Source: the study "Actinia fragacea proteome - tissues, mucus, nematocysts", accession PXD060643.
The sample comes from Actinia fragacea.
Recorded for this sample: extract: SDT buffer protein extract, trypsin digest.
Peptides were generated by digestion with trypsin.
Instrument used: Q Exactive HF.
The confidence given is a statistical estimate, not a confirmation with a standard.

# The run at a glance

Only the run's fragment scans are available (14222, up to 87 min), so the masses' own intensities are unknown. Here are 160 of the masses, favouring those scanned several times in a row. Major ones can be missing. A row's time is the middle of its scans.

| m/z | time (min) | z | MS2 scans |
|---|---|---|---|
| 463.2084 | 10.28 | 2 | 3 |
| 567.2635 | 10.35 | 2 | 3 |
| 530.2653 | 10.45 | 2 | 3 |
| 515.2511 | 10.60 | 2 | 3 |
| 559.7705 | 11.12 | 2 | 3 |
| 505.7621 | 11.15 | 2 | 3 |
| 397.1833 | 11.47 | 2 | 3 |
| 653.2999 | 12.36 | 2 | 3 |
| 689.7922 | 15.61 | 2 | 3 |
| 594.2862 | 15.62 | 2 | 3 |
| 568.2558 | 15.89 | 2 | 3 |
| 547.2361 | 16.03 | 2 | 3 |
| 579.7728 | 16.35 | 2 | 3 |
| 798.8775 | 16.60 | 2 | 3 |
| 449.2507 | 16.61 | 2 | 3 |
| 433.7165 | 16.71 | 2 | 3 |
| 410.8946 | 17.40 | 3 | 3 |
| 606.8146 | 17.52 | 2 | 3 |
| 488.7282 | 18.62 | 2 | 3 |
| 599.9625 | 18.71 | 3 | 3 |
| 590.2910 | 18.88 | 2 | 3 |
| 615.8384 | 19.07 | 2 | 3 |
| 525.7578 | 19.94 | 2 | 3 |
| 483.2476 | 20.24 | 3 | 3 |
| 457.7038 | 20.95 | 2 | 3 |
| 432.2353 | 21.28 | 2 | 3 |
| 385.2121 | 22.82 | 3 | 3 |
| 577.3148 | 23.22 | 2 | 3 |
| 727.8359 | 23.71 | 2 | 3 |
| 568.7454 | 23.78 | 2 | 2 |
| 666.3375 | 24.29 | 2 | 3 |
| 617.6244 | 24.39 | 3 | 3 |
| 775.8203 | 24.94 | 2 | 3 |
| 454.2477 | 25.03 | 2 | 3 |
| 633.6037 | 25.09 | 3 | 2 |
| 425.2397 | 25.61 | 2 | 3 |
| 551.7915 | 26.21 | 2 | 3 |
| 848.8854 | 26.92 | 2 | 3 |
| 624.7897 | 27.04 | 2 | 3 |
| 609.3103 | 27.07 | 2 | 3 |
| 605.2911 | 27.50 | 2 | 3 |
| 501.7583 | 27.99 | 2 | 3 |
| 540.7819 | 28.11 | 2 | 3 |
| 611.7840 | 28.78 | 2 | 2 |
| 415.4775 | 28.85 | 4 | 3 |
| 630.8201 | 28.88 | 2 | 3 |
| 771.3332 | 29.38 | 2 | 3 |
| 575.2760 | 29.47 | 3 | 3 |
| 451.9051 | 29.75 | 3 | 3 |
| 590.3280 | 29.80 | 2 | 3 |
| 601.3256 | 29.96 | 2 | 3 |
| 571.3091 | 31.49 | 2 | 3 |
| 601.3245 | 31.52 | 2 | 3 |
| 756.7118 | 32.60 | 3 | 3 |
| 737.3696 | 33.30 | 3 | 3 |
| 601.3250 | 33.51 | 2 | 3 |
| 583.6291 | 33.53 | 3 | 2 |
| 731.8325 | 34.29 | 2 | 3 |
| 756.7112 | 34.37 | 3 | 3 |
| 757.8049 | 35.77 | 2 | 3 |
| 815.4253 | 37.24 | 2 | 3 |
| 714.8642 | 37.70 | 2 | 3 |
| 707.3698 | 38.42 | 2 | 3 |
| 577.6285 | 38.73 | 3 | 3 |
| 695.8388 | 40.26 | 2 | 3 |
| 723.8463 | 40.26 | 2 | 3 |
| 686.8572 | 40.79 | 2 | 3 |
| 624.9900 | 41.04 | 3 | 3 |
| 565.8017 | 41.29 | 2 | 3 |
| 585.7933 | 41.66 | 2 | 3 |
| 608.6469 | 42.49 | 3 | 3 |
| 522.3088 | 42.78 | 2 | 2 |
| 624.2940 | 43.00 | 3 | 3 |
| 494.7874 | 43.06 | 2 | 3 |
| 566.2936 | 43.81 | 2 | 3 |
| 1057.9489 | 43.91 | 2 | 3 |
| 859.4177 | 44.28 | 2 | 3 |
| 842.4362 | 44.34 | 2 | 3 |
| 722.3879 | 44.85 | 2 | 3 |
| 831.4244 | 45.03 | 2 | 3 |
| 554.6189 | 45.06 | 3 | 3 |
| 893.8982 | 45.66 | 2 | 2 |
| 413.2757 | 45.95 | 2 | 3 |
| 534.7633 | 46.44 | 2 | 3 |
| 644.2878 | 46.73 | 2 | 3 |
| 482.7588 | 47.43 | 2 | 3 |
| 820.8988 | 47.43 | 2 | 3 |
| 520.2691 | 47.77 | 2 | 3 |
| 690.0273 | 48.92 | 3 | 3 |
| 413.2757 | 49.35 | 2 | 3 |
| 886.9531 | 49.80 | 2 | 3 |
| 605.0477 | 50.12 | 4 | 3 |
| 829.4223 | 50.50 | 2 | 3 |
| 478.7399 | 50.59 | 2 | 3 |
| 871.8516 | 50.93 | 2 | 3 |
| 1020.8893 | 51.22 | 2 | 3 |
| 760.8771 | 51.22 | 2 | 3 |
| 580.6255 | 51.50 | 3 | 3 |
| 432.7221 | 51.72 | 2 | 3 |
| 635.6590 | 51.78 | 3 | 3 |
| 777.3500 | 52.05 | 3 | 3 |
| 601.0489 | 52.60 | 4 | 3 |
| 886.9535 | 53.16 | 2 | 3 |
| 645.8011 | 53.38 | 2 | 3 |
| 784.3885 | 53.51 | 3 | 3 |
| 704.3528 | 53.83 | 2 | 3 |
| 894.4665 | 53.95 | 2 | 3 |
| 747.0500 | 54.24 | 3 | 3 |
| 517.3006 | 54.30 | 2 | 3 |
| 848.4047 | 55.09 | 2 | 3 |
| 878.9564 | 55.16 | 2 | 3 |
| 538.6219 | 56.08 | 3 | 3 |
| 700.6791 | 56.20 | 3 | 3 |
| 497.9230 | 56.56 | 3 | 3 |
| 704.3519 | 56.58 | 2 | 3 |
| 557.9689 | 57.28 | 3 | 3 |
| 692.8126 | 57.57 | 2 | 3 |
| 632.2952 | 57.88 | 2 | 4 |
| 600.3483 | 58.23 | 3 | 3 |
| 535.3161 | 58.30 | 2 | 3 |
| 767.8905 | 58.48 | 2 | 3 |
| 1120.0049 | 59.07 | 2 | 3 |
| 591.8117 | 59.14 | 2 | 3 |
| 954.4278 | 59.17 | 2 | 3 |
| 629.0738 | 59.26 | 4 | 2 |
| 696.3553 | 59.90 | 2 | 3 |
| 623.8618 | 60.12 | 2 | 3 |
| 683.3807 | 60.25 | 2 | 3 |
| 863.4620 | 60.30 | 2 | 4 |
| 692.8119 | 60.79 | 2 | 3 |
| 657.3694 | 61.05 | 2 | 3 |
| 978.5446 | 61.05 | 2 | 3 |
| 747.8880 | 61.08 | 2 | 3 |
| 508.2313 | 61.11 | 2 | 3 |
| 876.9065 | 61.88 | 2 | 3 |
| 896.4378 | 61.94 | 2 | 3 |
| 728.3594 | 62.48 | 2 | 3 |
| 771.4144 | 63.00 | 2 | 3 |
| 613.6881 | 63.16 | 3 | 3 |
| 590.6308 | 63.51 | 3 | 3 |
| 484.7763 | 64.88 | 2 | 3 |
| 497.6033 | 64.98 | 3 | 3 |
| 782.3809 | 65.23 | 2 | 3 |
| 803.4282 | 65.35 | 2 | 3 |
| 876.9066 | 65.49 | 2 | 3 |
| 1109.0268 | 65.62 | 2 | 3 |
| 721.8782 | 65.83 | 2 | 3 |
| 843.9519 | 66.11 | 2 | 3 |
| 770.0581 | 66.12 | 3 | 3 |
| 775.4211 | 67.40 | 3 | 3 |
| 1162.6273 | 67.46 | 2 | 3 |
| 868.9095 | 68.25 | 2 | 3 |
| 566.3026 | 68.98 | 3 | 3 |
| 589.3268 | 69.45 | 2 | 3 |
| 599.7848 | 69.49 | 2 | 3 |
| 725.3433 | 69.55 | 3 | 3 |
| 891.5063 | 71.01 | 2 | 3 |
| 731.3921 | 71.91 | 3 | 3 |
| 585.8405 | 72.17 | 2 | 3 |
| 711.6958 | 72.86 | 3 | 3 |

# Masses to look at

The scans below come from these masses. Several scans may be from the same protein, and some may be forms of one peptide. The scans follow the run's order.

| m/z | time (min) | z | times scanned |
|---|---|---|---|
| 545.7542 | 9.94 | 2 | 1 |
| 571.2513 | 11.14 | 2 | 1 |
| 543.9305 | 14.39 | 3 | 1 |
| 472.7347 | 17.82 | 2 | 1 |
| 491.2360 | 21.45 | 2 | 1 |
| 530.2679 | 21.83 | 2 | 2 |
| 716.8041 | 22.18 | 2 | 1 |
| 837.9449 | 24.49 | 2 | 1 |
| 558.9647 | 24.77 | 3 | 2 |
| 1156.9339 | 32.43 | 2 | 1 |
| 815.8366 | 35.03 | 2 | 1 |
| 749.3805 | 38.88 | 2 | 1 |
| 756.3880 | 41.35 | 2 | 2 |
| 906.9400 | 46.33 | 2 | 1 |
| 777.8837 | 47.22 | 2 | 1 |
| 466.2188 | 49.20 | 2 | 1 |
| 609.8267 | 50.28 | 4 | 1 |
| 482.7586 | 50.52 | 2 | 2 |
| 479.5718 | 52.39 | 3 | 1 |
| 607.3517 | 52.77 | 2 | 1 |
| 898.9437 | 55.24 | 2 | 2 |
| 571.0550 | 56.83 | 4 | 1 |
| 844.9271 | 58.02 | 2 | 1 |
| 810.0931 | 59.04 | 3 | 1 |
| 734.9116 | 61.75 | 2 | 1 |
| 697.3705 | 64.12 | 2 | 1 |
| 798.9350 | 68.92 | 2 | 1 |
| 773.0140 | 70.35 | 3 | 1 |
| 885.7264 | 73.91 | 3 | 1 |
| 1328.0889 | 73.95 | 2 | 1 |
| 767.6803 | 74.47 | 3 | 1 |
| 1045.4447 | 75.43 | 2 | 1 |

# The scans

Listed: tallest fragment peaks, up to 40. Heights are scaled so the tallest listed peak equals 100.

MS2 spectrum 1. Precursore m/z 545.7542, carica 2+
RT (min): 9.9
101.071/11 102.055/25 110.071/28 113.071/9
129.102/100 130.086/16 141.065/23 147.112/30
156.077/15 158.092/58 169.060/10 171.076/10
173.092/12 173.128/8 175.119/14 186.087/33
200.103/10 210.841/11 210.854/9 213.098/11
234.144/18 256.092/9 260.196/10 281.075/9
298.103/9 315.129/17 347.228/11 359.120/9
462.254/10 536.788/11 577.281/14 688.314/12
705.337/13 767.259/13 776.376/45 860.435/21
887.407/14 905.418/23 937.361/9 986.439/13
Assignments:
mz,ion
147.112,y1
234.144,y2
347.228,y3
462.254,y4
577.281,y5
705.337,y6
776.376,y7
905.418,y8
186.087,b2
315.129,b3
129.102,y1-H2O
130.086,y1-NH3
688.314,y6-NH3
887.407,y8-H2O
169.060,b2-NH3
298.103,b3-NH3
158.092,a2
200.103,int. AQ
359.120,int. QDD
101.071,imm. Q
102.055,imm. E
Putative IDs: {"NAEAQDDISK": 0.99}
Source protein: Switch-associated protein 70-like (LOC116303334, A0A6P8IQN5, Actinia tenebrosa)

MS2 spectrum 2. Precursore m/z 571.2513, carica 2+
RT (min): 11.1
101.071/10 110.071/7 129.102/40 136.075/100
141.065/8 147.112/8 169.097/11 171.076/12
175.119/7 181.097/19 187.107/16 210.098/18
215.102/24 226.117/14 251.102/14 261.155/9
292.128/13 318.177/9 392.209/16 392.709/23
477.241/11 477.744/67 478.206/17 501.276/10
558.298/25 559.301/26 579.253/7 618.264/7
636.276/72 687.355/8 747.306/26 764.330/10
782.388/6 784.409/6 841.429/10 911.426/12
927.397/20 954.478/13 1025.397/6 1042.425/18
Assignments:
mz,ion
147.112,y1
261.155,y2
318.177,y3
478.206,y4
579.253,y5
636.276,y6
764.330,y7
927.397,y8
1042.425,y9
215.102,b2
129.102,y1-H2O
618.264,y6-H2O
747.306,y7-NH3
1025.397,y9-NH3
187.107,a2
292.128,int. YQ
101.071,imm. Q
136.075,imm. Y
Putative IDs: {"VDYQGTC[+57.0215]GNK": 0.99}
Source protein: Integrin beta (LOC116295643, A0A6P8I3A9, Actinia tenebrosa)

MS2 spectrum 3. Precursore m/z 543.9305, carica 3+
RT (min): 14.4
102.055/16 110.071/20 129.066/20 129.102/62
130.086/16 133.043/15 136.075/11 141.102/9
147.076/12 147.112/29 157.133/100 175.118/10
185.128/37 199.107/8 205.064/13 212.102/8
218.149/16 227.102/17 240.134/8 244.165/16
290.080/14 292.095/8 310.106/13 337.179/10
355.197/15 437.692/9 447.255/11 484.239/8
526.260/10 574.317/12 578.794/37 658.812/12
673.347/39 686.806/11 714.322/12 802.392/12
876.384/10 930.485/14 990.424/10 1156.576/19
Assignments:
mz,ion
147.112,y1
218.149,y2
447.255,y4
673.347,y6
337.179,y6^2
802.392,y7
930.485,y8
1156.576,y10
578.794,y10^2
658.812,y11^2
185.128,b2
129.102,y1-H2O
130.086,y1-NH3
714.322,y12-H2O^2
157.133,a2
199.107,int. PE-CO
227.102,int. PE
290.080,int. EC[+57.0215]
355.197,int. PEK
484.239,int. PEKE
102.055,imm. E
133.043,imm. C(cam)
Putative IDs: {"AIEC[+57.0215]PEKEPETQAK": 0.99}
Source protein: Switch-associated protein 70-like (LOC116303334, A0A6P8IQN5, Actinia tenebrosa)

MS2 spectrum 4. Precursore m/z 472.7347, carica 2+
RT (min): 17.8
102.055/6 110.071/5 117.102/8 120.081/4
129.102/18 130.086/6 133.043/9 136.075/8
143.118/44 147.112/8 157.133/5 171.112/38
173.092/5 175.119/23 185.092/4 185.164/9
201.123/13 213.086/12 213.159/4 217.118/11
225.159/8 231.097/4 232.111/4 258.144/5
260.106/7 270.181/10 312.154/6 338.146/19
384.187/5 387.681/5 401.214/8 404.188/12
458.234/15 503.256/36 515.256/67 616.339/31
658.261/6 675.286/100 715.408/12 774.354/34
Assignments:
mz,ion
175.119,y1
401.214,y3
458.234,y4
515.256,y5
675.286,y6
338.146,y6^2
774.354,y7
387.681,y7^2
171.112,b2
270.181,b3
384.187,y3-NH3
658.261,y6-NH3
143.118,a2
185.164,int. LV-CO
213.159,int. LV
232.111,int. VC[+57.0215]-CO
260.106,int. VC[+57.0215]
102.055,imm. E
133.043,imm. C(cam)
Putative IDs: {"GLVC[+57.0215]GGPER": 0.99}
Source protein: Integrin beta (LOC116295643, A0A6P8I3A9, Actinia tenebrosa)
Likely also present: ETVIVNDR (2+, m/z 473.25): b2 231.097, y3 404.188, y4 503.256, y5 616.339, y6 715.408

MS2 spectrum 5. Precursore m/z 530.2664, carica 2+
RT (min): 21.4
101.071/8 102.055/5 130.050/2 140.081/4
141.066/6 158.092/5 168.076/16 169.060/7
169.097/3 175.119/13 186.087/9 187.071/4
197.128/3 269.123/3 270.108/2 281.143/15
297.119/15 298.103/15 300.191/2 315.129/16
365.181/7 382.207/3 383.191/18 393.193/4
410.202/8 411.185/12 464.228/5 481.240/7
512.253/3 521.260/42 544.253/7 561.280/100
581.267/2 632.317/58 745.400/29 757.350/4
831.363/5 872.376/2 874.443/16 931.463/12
Assignments:
mz,ion
175.119,y1
393.193,y3
464.228,y4
561.280,y5
281.143,y5^2
632.317,y6
745.400,y7
874.443,y8
931.463,y9
186.087,b2
315.129,b3
544.253,y5-NH3
168.076,b2-H2O
169.060,b2-NH3
297.119,b3-H2O
298.103,b3-NH3
410.202,b4-H2O
411.185,b4-NH3
481.240,b5-H2O
101.071,a1
158.092,a2
521.260,p-H2O^2
169.097,int. AP
187.071,int. GE
102.055,imm. E
Putative IDs: {"QGEIAPASMR": 0.99}
Source protein: Aminopeptidase NAALADL1-like (LOC116297040, A0A6P8HXE0, Actinia tenebrosa)

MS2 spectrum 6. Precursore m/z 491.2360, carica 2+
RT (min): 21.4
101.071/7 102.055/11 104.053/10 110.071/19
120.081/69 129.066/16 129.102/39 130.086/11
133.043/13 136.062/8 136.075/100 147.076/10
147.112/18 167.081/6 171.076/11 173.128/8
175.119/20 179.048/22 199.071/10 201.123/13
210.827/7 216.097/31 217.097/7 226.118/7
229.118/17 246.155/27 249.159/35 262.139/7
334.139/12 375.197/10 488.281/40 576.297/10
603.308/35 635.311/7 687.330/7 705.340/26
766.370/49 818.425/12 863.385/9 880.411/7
Assignments:
mz,ion
175.119,y1
246.155,y2
375.197,y3
488.281,y4
603.308,y5
766.370,y6
880.411,y7
216.097,b2
863.385,y7-NH3
199.071,b2-NH3
201.123,int. DL-CO
229.118,int. DL
102.055,imm. E
136.075,imm. Y
Putative IDs: {"TNYDLEAR": 0.99}
Source protein: Switch-associated protein 70-like (LOC116303334, A0A6P8IQN5, Actinia tenebrosa)

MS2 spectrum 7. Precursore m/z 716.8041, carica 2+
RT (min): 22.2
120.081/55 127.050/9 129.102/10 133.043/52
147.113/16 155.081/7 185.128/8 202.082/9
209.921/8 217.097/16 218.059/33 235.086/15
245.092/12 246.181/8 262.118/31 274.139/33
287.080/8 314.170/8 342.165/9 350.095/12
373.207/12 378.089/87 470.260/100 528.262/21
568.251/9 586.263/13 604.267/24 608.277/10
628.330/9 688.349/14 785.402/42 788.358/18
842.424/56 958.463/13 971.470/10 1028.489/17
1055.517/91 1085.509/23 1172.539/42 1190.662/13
Assignments:
mz,ion
147.113,y1
373.207,y3
470.260,y4
628.330,y6
788.358,y7
958.463,y9
1055.517,y10
528.262,y10^2
608.277,y11^2
218.059,b2
378.089,b3
129.102,y1-H2O
133.043,a1
350.095,a3
155.081,int. PG
586.263,int. PGLC[+57.0215]GT
Putative IDs: {"C[+57.0215]GC[+57.0215]PGLC[+57.0215]GTPPEK": 0.99}
Source protein: Uncharacterized protein LOC116288635 (LOC116288635, A0A6P8H4P1, Actinia tenebrosa)

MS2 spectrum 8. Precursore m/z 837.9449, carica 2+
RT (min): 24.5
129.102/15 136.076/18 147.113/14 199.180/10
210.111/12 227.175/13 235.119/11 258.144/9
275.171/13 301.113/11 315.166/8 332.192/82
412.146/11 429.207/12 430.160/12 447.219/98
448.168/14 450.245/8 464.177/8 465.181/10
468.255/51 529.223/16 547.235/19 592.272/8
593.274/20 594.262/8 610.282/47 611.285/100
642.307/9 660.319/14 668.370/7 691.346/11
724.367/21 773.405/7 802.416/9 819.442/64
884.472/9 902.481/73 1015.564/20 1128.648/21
Assignments:
mz,ion
147.113,y1
468.255,y4
668.370,y6
902.481,y8
1015.564,y9
1128.648,y10
448.168,b5
547.235,b6
660.319,b7
773.405,b8
129.102,y1-H2O
450.245,y4-H2O
884.472,y8-H2O
430.160,b5-H2O
529.223,b6-H2O
642.307,b7-H2O
Putative IDs: {"SGTSDVILPHTVPHSK": 0.90}
Source protein: DELTA-actitoxin-Afr1c (A0A515MEN7, Actinia fragacea)

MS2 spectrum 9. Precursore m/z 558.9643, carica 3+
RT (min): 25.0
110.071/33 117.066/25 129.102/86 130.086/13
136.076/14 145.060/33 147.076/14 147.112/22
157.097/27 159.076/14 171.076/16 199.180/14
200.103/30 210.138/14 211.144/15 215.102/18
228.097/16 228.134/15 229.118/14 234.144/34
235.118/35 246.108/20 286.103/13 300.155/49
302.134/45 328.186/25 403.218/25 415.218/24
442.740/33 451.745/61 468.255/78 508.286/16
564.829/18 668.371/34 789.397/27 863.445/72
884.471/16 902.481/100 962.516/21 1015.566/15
The same neutral mass as scan 8, in a different charge state. The peaks in common include scan 8's y1, y4, y6, y8 and y9.
Assignments:
mz,ion
147.112,y1
234.144,y2
468.255,y4
668.371,y6
403.218,y7^2
902.481,y8
451.745,y8^2
1015.566,y9
508.286,y9^2
564.829,y10^2
145.060,b2
246.108,b3
129.102,y1-H2O
130.086,y1-NH3
884.471,y8-H2O
442.740,y8-H2O^2
228.097,b3-H2O
117.066,a2
159.076,int. GT
211.144,int. LP
215.102,int. DV
235.118,int. PH
302.134,int. SDV
328.186,int. DVI
415.218,int. SDVI
110.071,imm. H
Putative IDs: {"SGTSDVILPHTVPHSK": 0.99}
Source protein: DELTA-actitoxin-Afr1c (A0A515MEN7, Actinia fragacea)

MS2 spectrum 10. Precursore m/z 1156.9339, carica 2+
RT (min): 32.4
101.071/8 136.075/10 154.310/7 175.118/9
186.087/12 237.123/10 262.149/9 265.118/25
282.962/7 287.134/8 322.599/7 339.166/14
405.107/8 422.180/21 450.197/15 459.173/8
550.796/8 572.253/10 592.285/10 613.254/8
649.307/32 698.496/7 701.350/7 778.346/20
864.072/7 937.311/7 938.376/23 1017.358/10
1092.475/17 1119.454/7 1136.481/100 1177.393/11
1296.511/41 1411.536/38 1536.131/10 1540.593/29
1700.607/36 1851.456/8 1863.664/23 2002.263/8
Assignments:
mz,ion
175.118,y1
262.149,y2
422.180,y3
592.285,y5
649.307,y6
778.346,y7
938.376,y8
1136.481,y10
1296.511,y11
1411.536,y12
1540.593,y13
1700.607,y14
1863.664,y15
265.118,b2
450.197,b4
613.254,b5
1017.358,b8
1177.393,b9
1119.454,y10-NH3
237.123,a2
186.087,int. GQ
287.134,int. TGQ
405.107,int. C[+57.0215]ED
101.071,imm. Q
136.075,imm. Y
Putative IDs: {"YTGQYC[+57.0215]EDC[+57.0215]PTC[+57.0215]EGGIC[+57.0215]SR": 0.99}
Source protein: Integrin beta (LOC116295643, A0A6P8I3A9, Actinia tenebrosa)

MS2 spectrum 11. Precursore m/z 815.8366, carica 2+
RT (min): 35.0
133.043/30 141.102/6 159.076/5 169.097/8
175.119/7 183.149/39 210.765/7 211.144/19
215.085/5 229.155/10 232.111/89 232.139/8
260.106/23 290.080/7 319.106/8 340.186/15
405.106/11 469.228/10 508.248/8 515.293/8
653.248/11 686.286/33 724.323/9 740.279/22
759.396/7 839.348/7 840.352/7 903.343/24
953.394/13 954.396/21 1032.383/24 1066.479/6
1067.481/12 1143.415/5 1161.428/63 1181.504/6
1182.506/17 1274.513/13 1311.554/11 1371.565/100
Assignments:
mz,ion
175.119,y1
653.248,y5
740.279,y6
903.343,y7
1032.383,y8
1161.428,y9
1274.513,y10
1371.565,y11
686.286,y11^2
260.106,b2
1143.415,y9-H2O
133.043,a1
232.111,a2
183.149,int. PI-CO
211.144,int. PI
340.186,int. PIE
469.228,int. PIEE
Putative IDs: {"C[+57.0215]VPIEEYSSC[+57.0215]AC[+57.0215]R": 0.99}
Source protein: Uncharacterized protein LOC116288635 (LOC116288635, A0A6P8H4P1, Actinia tenebrosa)
Likely also present: SAC[+57.0215]EDLNDTDFEGR (2+, m/z 814.83): b2 159.076, y2 232.139, b3 319.106, y4 508.248, y6 724.323, y7 839.348, y8 953.394, y9 1066.479, y10 1181.504

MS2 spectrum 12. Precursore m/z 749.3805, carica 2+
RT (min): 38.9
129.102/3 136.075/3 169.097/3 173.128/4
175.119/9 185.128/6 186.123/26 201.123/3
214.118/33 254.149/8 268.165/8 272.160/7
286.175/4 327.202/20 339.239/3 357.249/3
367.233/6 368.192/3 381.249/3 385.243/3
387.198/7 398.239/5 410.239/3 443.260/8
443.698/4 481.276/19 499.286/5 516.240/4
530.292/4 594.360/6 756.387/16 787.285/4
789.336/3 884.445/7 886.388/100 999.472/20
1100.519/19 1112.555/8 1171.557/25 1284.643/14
Assignments:
mz,ion
175.119,y1
387.198,y3
516.240,y4
789.336,y7
886.388,y8
443.698,y8^2
999.472,y9
1100.519,y10
1171.557,y11
1284.643,y12
214.118,b2
327.202,b3
398.239,b4
499.286,b5
481.276,b5-H2O
594.360,b6-H2O
186.123,a2
185.128,int. IA
268.165,int. IPG
286.175,int. IAT
385.243,int. VIAT
Putative IDs: {"NVIATIPGSEEPDR": 0.99}
Source protein: Aminopeptidase NAALADL1-like (LOC116297040, A0A6P8HXE0, Actinia tenebrosa)

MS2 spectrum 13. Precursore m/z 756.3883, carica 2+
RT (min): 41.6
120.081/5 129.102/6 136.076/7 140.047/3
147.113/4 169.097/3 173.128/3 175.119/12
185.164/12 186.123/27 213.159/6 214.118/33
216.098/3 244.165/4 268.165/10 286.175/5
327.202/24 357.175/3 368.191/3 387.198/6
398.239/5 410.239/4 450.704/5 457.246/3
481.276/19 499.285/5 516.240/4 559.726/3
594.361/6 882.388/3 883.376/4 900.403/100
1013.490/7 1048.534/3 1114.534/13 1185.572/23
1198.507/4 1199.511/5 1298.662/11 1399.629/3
Against scan 12, this peptide measures about 14.02 Da heavier. Shared peaks include that scan's b2, b3, b4, b5, y1, y3 and y4. Moved by the same mass, divided by the ion's charge: that scan's y8 to 900.403, y8^2 to 450.704, y9 to 1013.490, y10 to 1114.534, y11 to 1185.572.
Assignments:
mz,ion
175.119,y1
387.198,y3
516.240,y4
900.403,y8
450.704,y8^2
1013.490,y9
1114.534,y10
1185.572,y11
1298.662,y12
214.118,b2
327.202,b3
398.239,b4
499.285,b5
882.388,y8-H2O
883.376,y8-NH3
481.276,b5-H2O
594.361,b6-H2O
186.123,a2
185.164,int. VI-CO
213.159,int. VI
268.165,int. IPG
286.175,int. IAT
Putative IDs: {"NVIATIPGSE[+14.0157]EPDR": 0.80, "other": 0.20}
Source protein: Aminopeptidase NAALADL1-like (LOC116297040, A0A6P8HXE0, Actinia tenebrosa), if the peptide is right

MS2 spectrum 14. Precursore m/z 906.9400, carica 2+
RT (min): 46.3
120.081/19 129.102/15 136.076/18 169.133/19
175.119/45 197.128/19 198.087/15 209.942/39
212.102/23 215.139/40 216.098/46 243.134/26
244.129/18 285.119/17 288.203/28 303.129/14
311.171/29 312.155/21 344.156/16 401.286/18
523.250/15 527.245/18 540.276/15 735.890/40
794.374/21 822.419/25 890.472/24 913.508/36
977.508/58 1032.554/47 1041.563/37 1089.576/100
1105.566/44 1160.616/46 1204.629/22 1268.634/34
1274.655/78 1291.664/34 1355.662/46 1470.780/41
Assignments:
mz,ion
175.119,y1
288.203,y2
401.286,y3
890.472,y7
977.508,y8
1105.566,y9
1268.634,y10
1355.662,y11
243.134,b2
913.508,y8-CH4SO
1041.563,y9-CH4SO
1204.629,y10-CH4SO
1291.664,y11-CH4SO
312.155,b3-H2O
527.245,b5-H2O
215.139,a2
285.119,int. SQS-H2O
303.129,int. SQS
136.076,imm. Y
Putative IDs: {"ELSQSYQSDNM[+15.9949]LLIR": 0.99}
Source protein: Aminopeptidase NAALADL1-like (LOC116297040, A0A6P8HXE0, Actinia tenebrosa)
Likely also present: GTANPVNAGPISSLTESAK (2+, m/z 907.47): b4 344.156, b6 540.276, y8 822.419, y10 1032.554, y11 1089.576, y12 1160.616, y13 1274.655, y15 1470.780

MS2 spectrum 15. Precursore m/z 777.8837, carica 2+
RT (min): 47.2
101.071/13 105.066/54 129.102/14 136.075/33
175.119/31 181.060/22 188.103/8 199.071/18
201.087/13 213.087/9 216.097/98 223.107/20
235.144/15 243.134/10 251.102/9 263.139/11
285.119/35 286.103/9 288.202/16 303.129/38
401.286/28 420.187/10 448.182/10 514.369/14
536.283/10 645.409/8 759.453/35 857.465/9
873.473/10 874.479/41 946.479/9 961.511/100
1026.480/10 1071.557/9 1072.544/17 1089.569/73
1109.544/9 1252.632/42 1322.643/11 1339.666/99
Relative to scan 14, this peptide measures about 258.11 Da lighter. The peaks in common include that scan's y1, y2 and y3.
Assignments:
mz,ion
175.119,y1
288.202,y2
401.286,y3
514.369,y4
645.409,y5
759.453,y6
874.479,y7
961.511,y8
1089.569,y9
1252.632,y10
1339.666,y11
216.097,b2
303.129,b3
1071.557,y9-H2O
1072.544,y9-NH3
536.283,y9-H2O^2
1322.643,y11-NH3
199.071,b2-NH3
285.119,b3-H2O
286.103,b3-NH3
448.182,b4-H2O
188.103,a2
223.107,int. SY-CO
251.102,int. SY
101.071,imm. Q
136.075,imm. Y
Putative IDs: {"SQSYQSDNMLLIR": 0.99}
Source protein: Aminopeptidase NAALADL1-like (LOC116297040, A0A6P8HXE0, Actinia tenebrosa)

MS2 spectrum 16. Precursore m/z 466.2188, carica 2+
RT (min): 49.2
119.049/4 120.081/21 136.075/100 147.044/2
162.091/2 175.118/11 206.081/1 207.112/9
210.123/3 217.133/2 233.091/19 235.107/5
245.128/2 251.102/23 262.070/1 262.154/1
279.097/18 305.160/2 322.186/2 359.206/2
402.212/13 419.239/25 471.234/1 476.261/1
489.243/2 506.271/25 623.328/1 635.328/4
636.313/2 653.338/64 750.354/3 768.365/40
Assignments:
mz,ion
175.118,y1
322.186,y2
419.239,y3
506.271,y4
653.338,y5
768.365,y6
279.097,b2
305.160,y2-NH3
402.212,y3-NH3
489.243,y4-NH3
245.128,y4-NH3^2
635.328,y5-H2O
636.313,y5-NH3
750.354,y6-H2O
251.102,a2
207.112,int. FS-CO
235.107,int. FS
120.081,imm. F
136.075,imm. Y
Putative IDs: {"YDFSPFR": 0.99}
Source protein: DELTA-actitoxin-Afr1c (A0A515MEN7, Actinia fragacea)

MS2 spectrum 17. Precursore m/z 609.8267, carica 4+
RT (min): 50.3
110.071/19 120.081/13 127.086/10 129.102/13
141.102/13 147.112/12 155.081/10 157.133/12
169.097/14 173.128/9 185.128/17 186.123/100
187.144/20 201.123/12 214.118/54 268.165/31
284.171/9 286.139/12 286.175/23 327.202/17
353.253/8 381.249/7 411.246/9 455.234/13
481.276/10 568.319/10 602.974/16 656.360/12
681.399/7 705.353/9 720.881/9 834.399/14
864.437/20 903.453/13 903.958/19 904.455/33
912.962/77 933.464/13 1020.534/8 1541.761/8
Compared with scan 12, the neutral mass is about 938.53 Da heavier. Recurring here: scan 12's b2 and b3. Shifted by that mass, divided by the ion's charge: that scan's y8^2 to 912.962 (y16^2 here).
Assignments:
mz,ion
147.112,y1
284.171,y2
455.234,y4
568.319,y5
681.399,y6
656.360,y11^2
720.881,y12^2
864.437,y15^2
912.962,y16^2
214.118,b2
327.202,b3
129.102,y1-H2O
903.958,y16-H2O^2
904.455,y16-NH3^2
481.276,b5-H2O
186.123,a2
127.086,int. PG-CO
155.081,int. PG
157.133,int. IA-CO
185.128,int. IA
268.165,int. IPG
286.175,int. IAT
110.071,imm. H
Putative IDs: {"NVIATIPGSE[+14.0157]EPDRYVLIGNHK": 0.80, "other": 0.20}
Source protein: Aminopeptidase NAALADL1-like (LOC116297040, A0A6P8HXE0, Actinia tenebrosa), if the peptide is right

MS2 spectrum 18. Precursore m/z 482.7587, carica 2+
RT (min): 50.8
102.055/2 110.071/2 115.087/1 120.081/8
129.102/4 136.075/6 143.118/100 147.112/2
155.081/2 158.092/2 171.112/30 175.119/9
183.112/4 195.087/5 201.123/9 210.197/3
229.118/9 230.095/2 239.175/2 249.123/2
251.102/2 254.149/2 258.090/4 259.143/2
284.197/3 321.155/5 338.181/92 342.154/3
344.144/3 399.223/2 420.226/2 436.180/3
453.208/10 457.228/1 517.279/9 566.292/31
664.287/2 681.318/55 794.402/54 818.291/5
Assignments:
mz,ion
175.119,y1
338.181,y2
453.208,y3
566.292,y4
681.318,y5
794.402,y6
171.112,b2
284.197,b3
399.223,b4
158.092,y1-NH3
321.155,y2-NH3
436.180,y3-NH3
664.287,y5-NH3
143.118,a2
201.123,int. LD-CO
229.118,int. LD
344.144,int. DID
457.228,int. LDID
136.075,imm. Y
Putative IDs: {"GILDIDYR": 0.99}
Source protein: Aminopeptidase NAALADL1-like (LOC116297040, A0A6P8HXE0, Actinia tenebrosa)

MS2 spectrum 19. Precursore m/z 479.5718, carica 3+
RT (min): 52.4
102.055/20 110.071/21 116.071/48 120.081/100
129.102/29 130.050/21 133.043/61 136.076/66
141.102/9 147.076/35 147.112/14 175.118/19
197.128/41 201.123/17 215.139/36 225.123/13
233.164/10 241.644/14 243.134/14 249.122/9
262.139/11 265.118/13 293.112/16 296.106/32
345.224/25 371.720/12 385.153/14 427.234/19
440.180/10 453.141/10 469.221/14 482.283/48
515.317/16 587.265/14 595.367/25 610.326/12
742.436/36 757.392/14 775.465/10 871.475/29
Assignments:
mz,ion
175.118,y1
345.224,y3
482.283,y4
241.644,y4^2
595.367,y5
742.436,y6
371.720,y6^2
871.475,y7
243.134,b2
427.234,y7-H2O^2
225.123,b2-H2O
385.153,b3-H2O
102.055,a1
215.139,a2
265.118,int. YE-CO
293.112,int. YE
440.180,int. YEF
453.141,int. C[+57.0215]YE
110.071,imm. H
120.081,imm. F
133.043,imm. C(cam)
136.076,imm. Y
Putative IDs: {"ELC[+57.0215]YEFLHGLR": 0.99}
Source protein: DC-STAMP domain-containing protein 2-like (LOC116294344, A0A6P8HRN7, Actinia tenebrosa)

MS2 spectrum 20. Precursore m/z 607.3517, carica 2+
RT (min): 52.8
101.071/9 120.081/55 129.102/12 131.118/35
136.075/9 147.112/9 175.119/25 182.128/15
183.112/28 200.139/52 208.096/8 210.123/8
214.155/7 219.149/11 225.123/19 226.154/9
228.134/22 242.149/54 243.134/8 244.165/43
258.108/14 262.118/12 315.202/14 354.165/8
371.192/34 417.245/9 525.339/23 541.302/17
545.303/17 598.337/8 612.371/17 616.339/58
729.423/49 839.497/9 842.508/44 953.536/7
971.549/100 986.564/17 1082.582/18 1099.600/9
Assignments:
mz,ion
147.112,y1
244.165,y2
315.202,y3
525.339,y5
612.371,y6
839.497,y8
986.564,y9
228.134,b2
129.102,y1-H2O
226.154,y2-H2O
210.123,b2-H2O
101.071,a1
200.139,a2
120.081,imm. F
Putative IDs: {"QVFNLSPLAPK": 0.99}
Source protein: Uncharacterized protein LOC116288635 (LOC116288635, A0A6P8H4P1, Actinia tenebrosa)

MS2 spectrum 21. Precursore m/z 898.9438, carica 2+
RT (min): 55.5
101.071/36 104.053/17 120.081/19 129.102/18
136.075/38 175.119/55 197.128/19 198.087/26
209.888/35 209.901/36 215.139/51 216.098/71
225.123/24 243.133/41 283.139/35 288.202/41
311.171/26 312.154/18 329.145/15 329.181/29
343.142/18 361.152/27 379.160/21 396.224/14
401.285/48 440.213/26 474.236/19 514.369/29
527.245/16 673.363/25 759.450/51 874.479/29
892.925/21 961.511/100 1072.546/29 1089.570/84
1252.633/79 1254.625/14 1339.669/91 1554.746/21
Against scan 14, this peptide measures about 15.99 Da lighter. The peaks in common include scan 14's b2, y1, y2 and y3. Shifted by that mass: that scan's y7 to 874.479, y8 to 961.511, y9 to 1089.570, y10 to 1252.633, y11 to 1339.669.
Assignments:
mz,ion
175.119,y1
288.202,y2
401.285,y3
514.369,y4
759.450,y6
874.479,y7
961.511,y8
1089.570,y9
1252.633,y10
1339.669,y11
1554.746,y13
243.133,b2
1072.546,y9-NH3
225.123,b2-H2O
312.154,b3-H2O
440.213,b4-H2O
527.245,b5-H2O
215.139,a2
198.087,int. SQ-H2O
216.098,int. SQ
311.171,int. LSQ-H2O
329.181,int. LSQ
361.152,int. QSY-H2O
379.160,int. QSY
101.071,imm. Q
104.053,imm. M
136.075,imm. Y
Putative IDs: {"ELSQSYQSDNMLLIR": 0.99}
Source protein: Aminopeptidase NAALADL1-like (LOC116297040, A0A6P8HXE0, Actinia tenebrosa)

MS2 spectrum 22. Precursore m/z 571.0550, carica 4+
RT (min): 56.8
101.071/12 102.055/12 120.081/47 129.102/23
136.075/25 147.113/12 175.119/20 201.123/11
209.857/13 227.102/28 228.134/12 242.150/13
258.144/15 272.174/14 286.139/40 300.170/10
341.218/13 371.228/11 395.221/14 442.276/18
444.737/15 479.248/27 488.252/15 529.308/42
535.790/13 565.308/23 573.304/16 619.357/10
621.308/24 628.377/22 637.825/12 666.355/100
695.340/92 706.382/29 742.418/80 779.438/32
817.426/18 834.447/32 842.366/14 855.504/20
Assignments:
mz,ion
175.119,y1
565.308,y4
666.355,y5
779.438,y6
621.308,b5
817.426,b7
444.737,b8^2
488.252,b9^2
573.304,b11^2
637.825,b12^2
695.340,b13^2
479.248,b9-H2O^2
535.790,b10-H2O^2
201.123,int. SI
258.144,int. VAS
371.228,int. VASI
102.055,imm. E
136.075,imm. Y
Putative IDs: {"TERPHPVASIGEDLITNYIR": 0.99}
Source protein: Aminopeptidase NAALADL1-like (LOC116297040, A0A6P8HXE0, Actinia tenebrosa)

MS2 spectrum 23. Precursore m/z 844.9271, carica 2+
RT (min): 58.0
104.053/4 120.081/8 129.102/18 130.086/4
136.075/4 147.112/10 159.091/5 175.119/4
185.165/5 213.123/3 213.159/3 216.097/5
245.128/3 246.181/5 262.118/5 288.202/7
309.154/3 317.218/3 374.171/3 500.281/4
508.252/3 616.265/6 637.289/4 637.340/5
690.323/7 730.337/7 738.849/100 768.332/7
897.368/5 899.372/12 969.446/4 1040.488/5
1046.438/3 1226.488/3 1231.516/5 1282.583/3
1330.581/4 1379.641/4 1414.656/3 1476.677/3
Assignments:
mz,ion
147.112,y1
246.181,y2
317.218,y3
969.446,y8
1040.488,y9
1282.583,y11
1379.641,y12
690.323,y12^2
738.849,y13^2
213.159,b2
129.102,y1-H2O
130.086,y1-NH3
730.337,y13-NH3^2
185.165,a2
262.118,int. FN
309.154,int. PPN
508.252,int. PPNQA
637.289,int. PPNQAE
104.053,imm. M
120.081,imm. F
Putative IDs: {"IVPPNQAEMMFNAVK": 0.99}
Source protein: Uncharacterized protein LOC116297910 (LOC116297910, A0A6P8I3Q6, Actinia tenebrosa)

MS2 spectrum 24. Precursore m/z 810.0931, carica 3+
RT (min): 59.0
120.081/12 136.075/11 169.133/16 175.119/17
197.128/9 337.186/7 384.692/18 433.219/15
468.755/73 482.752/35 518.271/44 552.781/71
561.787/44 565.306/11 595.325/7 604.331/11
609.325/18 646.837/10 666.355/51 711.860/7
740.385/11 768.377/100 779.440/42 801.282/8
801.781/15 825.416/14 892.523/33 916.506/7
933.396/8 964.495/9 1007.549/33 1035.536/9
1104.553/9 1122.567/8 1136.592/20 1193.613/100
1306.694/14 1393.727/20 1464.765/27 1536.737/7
Compared with scan 22, the neutral mass is about 147.07 Da heavier. Shared peaks include that scan's y1, y4, y5 and y6. Moved by the same mass, divided by the ion's charge: scan 22's b5 to 768.377 (b6 here), b7 to 964.495 (b8 here), b8^2 to 518.271 (b9^2 here), b9^2 to 561.787 (b10^2 here), b11^2 to 646.837 (b12^2 here).
Assignments:
mz,ion
175.119,y1
565.306,y4
666.355,y5
779.440,y6
892.523,y7
1007.549,y8
1136.592,y9
1193.613,y10
1306.694,y11
1393.727,y12
1464.765,y13
768.377,b6
384.692,b6^2
433.219,b7^2
964.495,b8
482.752,b8^2
1035.536,b9
518.271,b9^2
1122.567,b10
561.787,b10^2
646.837,b12^2
1536.737,b14
825.416,b15^2
1104.553,b10-H2O
552.781,b10-H2O^2
609.325,b11-H2O^2
740.385,a6
169.133,int. PV-CO
197.128,int. PV
120.081,imm. F
136.075,imm. Y
Putative IDs: {"FTERPHPVASIGEDLITNYIR": 0.99}
Source protein: Aminopeptidase NAALADL1-like (LOC116297040, A0A6P8HXE0, Actinia tenebrosa)

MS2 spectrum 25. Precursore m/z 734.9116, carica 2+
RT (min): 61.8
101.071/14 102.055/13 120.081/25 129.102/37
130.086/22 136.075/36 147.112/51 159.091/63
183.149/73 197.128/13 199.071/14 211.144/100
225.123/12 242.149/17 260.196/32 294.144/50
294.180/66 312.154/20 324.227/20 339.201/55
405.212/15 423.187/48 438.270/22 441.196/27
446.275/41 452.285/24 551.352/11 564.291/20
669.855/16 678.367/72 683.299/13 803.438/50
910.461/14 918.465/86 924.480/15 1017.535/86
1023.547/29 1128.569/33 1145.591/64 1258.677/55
Assignments:
mz,ion
147.112,y1
260.196,y2
446.275,y3
803.438,y7
918.465,y8
1017.535,y9
1145.591,y10
1258.677,y11
678.367,y12^2
211.144,b2
324.227,b3
452.285,b4
551.352,b5
924.480,b9
1023.547,b10
129.102,y1-H2O
130.086,y1-NH3
1128.569,y10-NH3
564.291,y10-H2O^2
669.855,y12-NH3^2
183.149,a2
242.149,int. LQ
339.201,int. PLQ
438.270,int. PLQV
101.071,imm. Q
159.091,imm. W
Putative IDs: {"LPLQVDGSNVWLK": 0.99}
Source protein: Uncharacterized protein LOC116303355 (LOC116303355, A0A6P8IQR0, Actinia tenebrosa)

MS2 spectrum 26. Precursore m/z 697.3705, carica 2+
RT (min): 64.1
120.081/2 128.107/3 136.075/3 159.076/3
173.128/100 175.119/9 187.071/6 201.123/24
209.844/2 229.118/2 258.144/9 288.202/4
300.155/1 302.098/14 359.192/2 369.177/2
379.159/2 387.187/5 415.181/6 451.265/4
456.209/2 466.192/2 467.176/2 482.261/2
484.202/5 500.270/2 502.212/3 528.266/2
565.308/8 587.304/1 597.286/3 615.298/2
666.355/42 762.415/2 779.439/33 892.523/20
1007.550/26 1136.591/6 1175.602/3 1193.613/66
Relative to scan 22, this peptide measures about 887.46 Da lighter. The peaks in common include scan 22's y1, y4, y5 and y6.
Assignments:
mz,ion
175.119,y1
288.202,y2
451.265,y3
565.308,y4
666.355,y5
779.439,y6
892.523,y7
1007.550,y8
1136.591,y9
1193.613,y10
201.123,b2
258.144,b3
387.187,b4
502.212,b5
615.298,b6
762.415,y6-NH3
1175.602,y10-H2O
369.177,b4-H2O
484.202,b5-H2O
597.286,b6-H2O
173.128,a2
359.192,a4
587.304,a6
159.076,int. GE-CO
187.071,int. GE
229.118,int. DL
300.155,int. IGE
302.098,int. GED
379.159,int. TNY
415.181,int. IGED
136.075,imm. Y
Putative IDs: {"SIGEDLITNYIR": 0.99}
Source protein: Aminopeptidase NAALADL1-like (LOC116297040, A0A6P8HXE0, Actinia tenebrosa)

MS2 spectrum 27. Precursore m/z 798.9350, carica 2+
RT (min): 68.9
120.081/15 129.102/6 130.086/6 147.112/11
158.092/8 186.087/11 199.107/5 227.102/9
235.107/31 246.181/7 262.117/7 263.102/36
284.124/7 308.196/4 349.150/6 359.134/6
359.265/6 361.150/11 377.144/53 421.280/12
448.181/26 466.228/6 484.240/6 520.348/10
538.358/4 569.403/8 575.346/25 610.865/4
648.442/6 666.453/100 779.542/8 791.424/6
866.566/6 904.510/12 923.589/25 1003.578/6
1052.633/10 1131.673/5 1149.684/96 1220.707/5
Assignments:
mz,ion
147.112,y1
246.181,y2
359.265,y3
569.403,y5
666.453,y6
779.542,y7
866.566,y8
923.589,y9
1052.633,y10
1149.684,y11
575.346,y11^2
610.865,y12^2
263.102,b2
377.144,b3
448.181,b4
129.102,y1-H2O
130.086,y1-NH3
1131.673,y11-H2O
359.134,b3-H2O
235.107,a2
349.150,a3
158.092,int. NA-CO
186.087,int. NA
199.107,int. PE-CO
227.102,int. PE
262.117,int. FN
284.124,int. PEG
308.196,int. LPP
421.280,int. LPPL
484.240,int. PEGSL
520.348,int. PPLLV
120.081,imm. F
Putative IDs: {"DFNAPEGSLPPLLVK": 0.99}
Source protein: Uncharacterized protein LOC116297910 (LOC116297910, A0A6P8I3Q6, Actinia tenebrosa)

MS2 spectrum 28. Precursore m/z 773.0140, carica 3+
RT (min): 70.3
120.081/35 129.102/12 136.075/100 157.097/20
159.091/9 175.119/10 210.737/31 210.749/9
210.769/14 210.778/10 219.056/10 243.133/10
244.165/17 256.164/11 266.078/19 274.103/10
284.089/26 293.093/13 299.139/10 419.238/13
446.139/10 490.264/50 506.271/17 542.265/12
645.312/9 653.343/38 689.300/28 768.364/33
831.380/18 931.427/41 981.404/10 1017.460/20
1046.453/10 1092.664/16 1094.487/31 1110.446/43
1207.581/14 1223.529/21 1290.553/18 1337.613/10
Against scan 16, this peptide measures about 1385.60 Da heavier. The peaks in common include that scan's y1, y3, y4, y5 and y6.
Assignments:
mz,ion
175.119,y1
419.238,y3
506.271,y4
653.343,y5
768.364,y6
931.427,y7
1094.487,y8
1207.581,y9
542.265,b5
689.300,b6
981.404,b8
1110.446,b9
1223.529,b10
1046.453,b9-CH4SO
243.133,int. EL
120.081,imm. F
136.075,imm. Y
Putative IDs: {"RADQAM[+15.9949]YEELYYDFSPFR": 0.99}
Source protein: DELTA-actitoxin-Afr1c (A0A515MEN7, Actinia fragacea)

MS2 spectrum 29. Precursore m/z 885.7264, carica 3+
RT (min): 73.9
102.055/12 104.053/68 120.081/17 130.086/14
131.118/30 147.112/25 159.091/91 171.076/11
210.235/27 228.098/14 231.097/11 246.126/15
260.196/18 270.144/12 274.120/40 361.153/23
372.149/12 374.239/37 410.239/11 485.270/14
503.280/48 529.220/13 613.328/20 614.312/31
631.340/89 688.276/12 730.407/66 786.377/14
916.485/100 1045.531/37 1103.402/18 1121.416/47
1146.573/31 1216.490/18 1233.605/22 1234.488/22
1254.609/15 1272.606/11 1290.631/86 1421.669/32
Assignments:
mz,ion
147.112,y1
260.196,y2
374.239,y3
503.280,y4
631.340,y5
730.407,y6
916.485,y7
1045.531,y8
1146.573,y9
1233.605,y10
1290.631,y11
1421.669,y12
274.120,b2
361.153,b3
1121.416,b10
130.086,y1-NH3
485.270,y4-H2O
613.328,y5-H2O
614.312,y5-NH3
529.220,b4-H2O
1103.402,b10-H2O
1216.490,b11-H2O
246.126,a2
231.097,int. TE
372.149,int. QEN
102.055,imm. E
104.053,imm. M
159.091,imm. W
Putative IDs: {"LC[+57.0215]SWSGEEDGLMGSTEWVQENLK": 0.99}
Source protein: Aminopeptidase NAALADL1-like (LOC116297040, A0A6P8HXE0, Actinia tenebrosa)

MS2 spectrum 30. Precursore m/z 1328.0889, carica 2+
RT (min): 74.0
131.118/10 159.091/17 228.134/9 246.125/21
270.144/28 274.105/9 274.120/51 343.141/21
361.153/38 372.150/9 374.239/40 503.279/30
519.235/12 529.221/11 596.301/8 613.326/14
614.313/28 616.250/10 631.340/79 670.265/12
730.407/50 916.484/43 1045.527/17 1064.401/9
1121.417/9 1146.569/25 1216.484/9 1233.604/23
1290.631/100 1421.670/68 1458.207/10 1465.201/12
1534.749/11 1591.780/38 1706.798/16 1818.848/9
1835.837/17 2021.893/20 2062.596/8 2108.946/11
The same neutral mass as scan 29, in a different charge state and at about the same time. Recurring here: scan 29's y5, y6, y7, y8, y9, y10, y11 and y12.
Assignments:
mz,ion
374.239,y3
503.279,y4
631.340,y5
730.407,y6
916.484,y7
1045.527,y8
1146.569,y9
1233.604,y10
1290.631,y11
1421.670,y12
1534.749,y13
1591.780,y14
1706.798,y15
1835.837,y16
2021.893,y18
2108.946,y19
274.120,b2
361.153,b3
1064.401,b9
1121.417,b10
613.326,y5-H2O
614.313,y5-NH3
343.141,b3-H2O
529.221,b4-H2O
616.250,b5-H2O
1216.484,b11-H2O
246.125,a2
228.134,int. VQ
372.150,int. QEN
159.091,imm. W
Putative IDs: {"LC[+57.0215]SWSGEEDGLMGSTEWVQENLK": 0.99}
Source protein: Aminopeptidase NAALADL1-like (LOC116297040, A0A6P8HXE0, Actinia tenebrosa)

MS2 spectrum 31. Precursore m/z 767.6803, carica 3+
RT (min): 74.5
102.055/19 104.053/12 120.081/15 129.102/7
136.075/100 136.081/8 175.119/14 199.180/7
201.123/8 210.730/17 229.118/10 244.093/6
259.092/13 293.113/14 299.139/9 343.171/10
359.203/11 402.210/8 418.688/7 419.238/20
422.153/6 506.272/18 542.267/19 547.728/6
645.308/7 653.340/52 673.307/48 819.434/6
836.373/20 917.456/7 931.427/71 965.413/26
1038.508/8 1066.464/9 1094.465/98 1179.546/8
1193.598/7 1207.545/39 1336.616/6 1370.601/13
Compared with scan 28, the neutral mass is about 16.00 Da lighter. Shared peaks include scan 28's b5, y1, y3, y4, y5 and y7. Shifted by that mass: scan 28's b6 to 673.307, b8 to 965.413, b9 to 1094.465, b10 to 1207.545.
Assignments:
mz,ion
175.119,y1
419.238,y3
506.272,y4
653.340,y5
931.427,y7
1336.616,y10
343.171,b3
542.267,b5
673.307,b6
836.373,b7
418.688,b7^2
965.413,b8
1094.465,b9
547.728,b9^2
1207.545,b10
1370.601,b11
402.210,y3-NH3
645.308,a6
1066.464,a9
1179.546,a10
244.093,int. DQ
259.092,int. EE
293.113,int. YE
422.153,int. YEE
102.055,imm. E
104.053,imm. M
120.081,imm. F
136.075,imm. Y
Putative IDs: {"RADQAMYEELYYDFSPFR": 0.99}
Source protein: DELTA-actitoxin-Afr1c (A0A515MEN7, Actinia fragacea)

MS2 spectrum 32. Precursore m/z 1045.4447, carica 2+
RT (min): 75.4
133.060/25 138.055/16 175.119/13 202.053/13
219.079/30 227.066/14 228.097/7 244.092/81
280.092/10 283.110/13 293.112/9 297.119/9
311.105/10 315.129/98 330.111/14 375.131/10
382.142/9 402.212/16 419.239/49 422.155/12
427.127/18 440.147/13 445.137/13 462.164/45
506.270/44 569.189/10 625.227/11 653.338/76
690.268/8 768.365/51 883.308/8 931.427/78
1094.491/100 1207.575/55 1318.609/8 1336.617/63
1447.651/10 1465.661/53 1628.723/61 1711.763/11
Compared with scan 28, this peptide measures about 227.15 Da lighter. The peaks in common include scan 28's y1, y3, y4, y5, y6, y7, y8 and y9. Moved by the same mass: scan 28's b5 to 315.129 (b3 here), b6 to 462.164 (b4 here), b9 to 883.308 (b7 here).
Assignments:
mz,ion
175.119,y1
419.239,y3
506.270,y4
653.338,y5
768.365,y6
931.427,y7
1094.491,y8
1207.575,y9
1336.617,y10
1465.661,y11
1628.723,y12
244.092,b2
315.129,b3
462.164,b4
625.227,b5
883.308,b7
402.212,y3-NH3
1318.609,y10-H2O
1447.651,y11-H2O
1711.763,y13-CH4SO
227.066,b2-NH3
297.119,b3-H2O
445.137,b4-NH3
690.268,b6-CH4SO
219.079,int. AM[+15.9949]
283.110,int. M[+15.9949]Y-CO
293.112,int. YE
311.105,int. M[+15.9949]Y
382.142,int. AM[+15.9949]Y
422.155,int. YEE
440.147,int. M[+15.9949]YE
569.189,int. M[+15.9949]YEE
Putative IDs: {"DQAM[+15.9949]YEELYYDFSPFR": 0.99}
Source protein: DELTA-actitoxin-Afr1c (A0A515MEN7, Actinia fragacea)

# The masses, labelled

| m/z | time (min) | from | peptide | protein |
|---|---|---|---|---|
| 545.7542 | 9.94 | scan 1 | NAEAQDDISK | Switch-associated protein 70-like (A0A6P8IQN5) |
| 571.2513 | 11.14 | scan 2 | VDYQGTC[+57.0215]GNK | Integrin beta (A0A6P8I3A9) |
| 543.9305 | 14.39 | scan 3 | AIEC[+57.0215]PEKEPETQAK | Switch-associated protein 70-like (A0A6P8IQN5) |
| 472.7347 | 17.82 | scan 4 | GLVC[+57.0215]GGPER | Integrin beta (A0A6P8I3A9) |
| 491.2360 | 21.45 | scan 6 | TNYDLEAR | Switch-associated protein 70-like (A0A6P8IQN5) |
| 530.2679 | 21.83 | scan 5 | QGEIAPASMR | Aminopeptidase NAALADL1-like (A0A6P8HXE0) |
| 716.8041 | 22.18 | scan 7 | C[+57.0215]GC[+57.0215]PGLC[+57.0215]GTPPEK | Uncharacterized protein LOC116288635 (A0A6P8H4P1) |
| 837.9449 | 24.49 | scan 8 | SGTSDVILPHTVPHSK | DELTA-actitoxin-Afr1c (A0A515MEN7) |
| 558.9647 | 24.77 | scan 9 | SGTSDVILPHTVPHSK | DELTA-actitoxin-Afr1c (A0A515MEN7) |
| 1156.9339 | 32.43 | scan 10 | YTGQYC[+57.0215]EDC[+57.0215]PTC[+57.0215]EGGIC[+57.0215]SR | Integrin beta (A0A6P8I3A9) |
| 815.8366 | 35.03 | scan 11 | C[+57.0215]VPIEEYSSC[+57.0215]AC[+57.0215]R | Uncharacterized protein LOC116288635 (A0A6P8H4P1) |
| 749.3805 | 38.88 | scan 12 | NVIATIPGSEEPDR | Aminopeptidase NAALADL1-like (A0A6P8HXE0) |
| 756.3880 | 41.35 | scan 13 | NVIATIPGSE[+14.0157]EPDR (uncertain) | Aminopeptidase NAALADL1-like (A0A6P8HXE0), if the peptide is right |
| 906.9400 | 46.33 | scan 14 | ELSQSYQSDNM[+15.9949]LLIR | Aminopeptidase NAALADL1-like (A0A6P8HXE0) |
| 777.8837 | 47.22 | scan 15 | SQSYQSDNMLLIR | Aminopeptidase NAALADL1-like (A0A6P8HXE0) |
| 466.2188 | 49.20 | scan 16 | YDFSPFR | DELTA-actitoxin-Afr1c (A0A515MEN7) |
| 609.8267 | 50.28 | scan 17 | NVIATIPGSE[+14.0157]EPDRYVLIGNHK (uncertain) | Aminopeptidase NAALADL1-like (A0A6P8HXE0), if the peptide is right |
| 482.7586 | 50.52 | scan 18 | GILDIDYR | Aminopeptidase NAALADL1-like (A0A6P8HXE0) |
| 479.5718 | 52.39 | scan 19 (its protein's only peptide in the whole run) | ELC[+57.0215]YEFLHGLR | DC-STAMP domain-containing protein 2-like (A0A6P8HRN7) (rests on one peptide) |
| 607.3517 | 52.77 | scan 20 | QVFNLSPLAPK | Uncharacterized protein LOC116288635 (A0A6P8H4P1) |
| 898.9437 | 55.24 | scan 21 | ELSQSYQSDNMLLIR | Aminopeptidase NAALADL1-like (A0A6P8HXE0) |
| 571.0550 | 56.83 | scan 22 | TERPHPVASIGEDLITNYIR | Aminopeptidase NAALADL1-like (A0A6P8HXE0) |
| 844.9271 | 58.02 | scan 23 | IVPPNQAEMMFNAVK | Uncharacterized protein LOC116297910 (A0A6P8I3Q6) |
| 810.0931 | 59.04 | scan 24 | FTERPHPVASIGEDLITNYIR | Aminopeptidase NAALADL1-like (A0A6P8HXE0) |
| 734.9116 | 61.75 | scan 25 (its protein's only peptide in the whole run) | LPLQVDGSNVWLK | Uncharacterized protein LOC116303355 (A0A6P8IQR0) (rests on one peptide) |
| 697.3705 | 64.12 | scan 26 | SIGEDLITNYIR | Aminopeptidase NAALADL1-like (A0A6P8HXE0) |
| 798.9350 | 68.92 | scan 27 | DFNAPEGSLPPLLVK | Uncharacterized protein LOC116297910 (A0A6P8I3Q6) |
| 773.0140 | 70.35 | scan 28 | RADQAM[+15.9949]YEELYYDFSPFR | DELTA-actitoxin-Afr1c (A0A515MEN7) |
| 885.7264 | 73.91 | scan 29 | LC[+57.0215]SWSGEEDGLMGSTEWVQENLK | Aminopeptidase NAALADL1-like (A0A6P8HXE0) |
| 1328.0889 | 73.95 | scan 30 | LC[+57.0215]SWSGEEDGLMGSTEWVQENLK | Aminopeptidase NAALADL1-like (A0A6P8HXE0) |
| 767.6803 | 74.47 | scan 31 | RADQAMYEELYYDFSPFR | DELTA-actitoxin-Afr1c (A0A515MEN7) |
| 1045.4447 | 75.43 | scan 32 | DQAM[+15.9949]YEELYYDFSPFR | DELTA-actitoxin-Afr1c (A0A515MEN7) |

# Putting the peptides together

- Scans 1, 3 and 6: 3 peptides of Switch-associated protein 70-like (LOC116303334, A0A6P8IQN5, Actinia tenebrosa). These scans cover residues 293-300, 603-612 and 745-758 of its 848 residues.
- Scans 2, 4 and 10: 3 peptides of Integrin beta (LOC116295643, A0A6P8I3A9, Actinia tenebrosa). These scans cover residues 376-385, 544-552 and 611-629 of its 784 residues.
- Scans 5, 12, 14, 15, 18, 21, 22, 24, 26, 29 and 30: 9 peptides of Aminopeptidase NAALADL1-like (LOC116297040, A0A6P8HXE0, Actinia tenebrosa). These scans cover residues 52-72, 283-300, 331-344, 392-414 and 667-681 of its 727 residues. Scans 13 and 17 may belong here too.
- Scans 7, 11 and 20: 3 peptides of Uncharacterized protein LOC116288635 (LOC116288635, A0A6P8H4P1, Actinia tenebrosa). These scans cover residues 34-46, 52-62 and 204-216 of its 265 residues.
- Scans 8, 9, 16, 28, 31 and 32: 4 peptides of DELTA-actitoxin-Afr1c (A0A515MEN7, Actinia fragacea). These scans cover residues 54-69 and 127-144 of its 179 residues.
- Scans 23 and 27: 2 peptides of Uncharacterized protein LOC116297910 (LOC116297910, A0A6P8I3Q6, Actinia tenebrosa). These scans cover residues 404-418 and 584-598 of its 654 residues.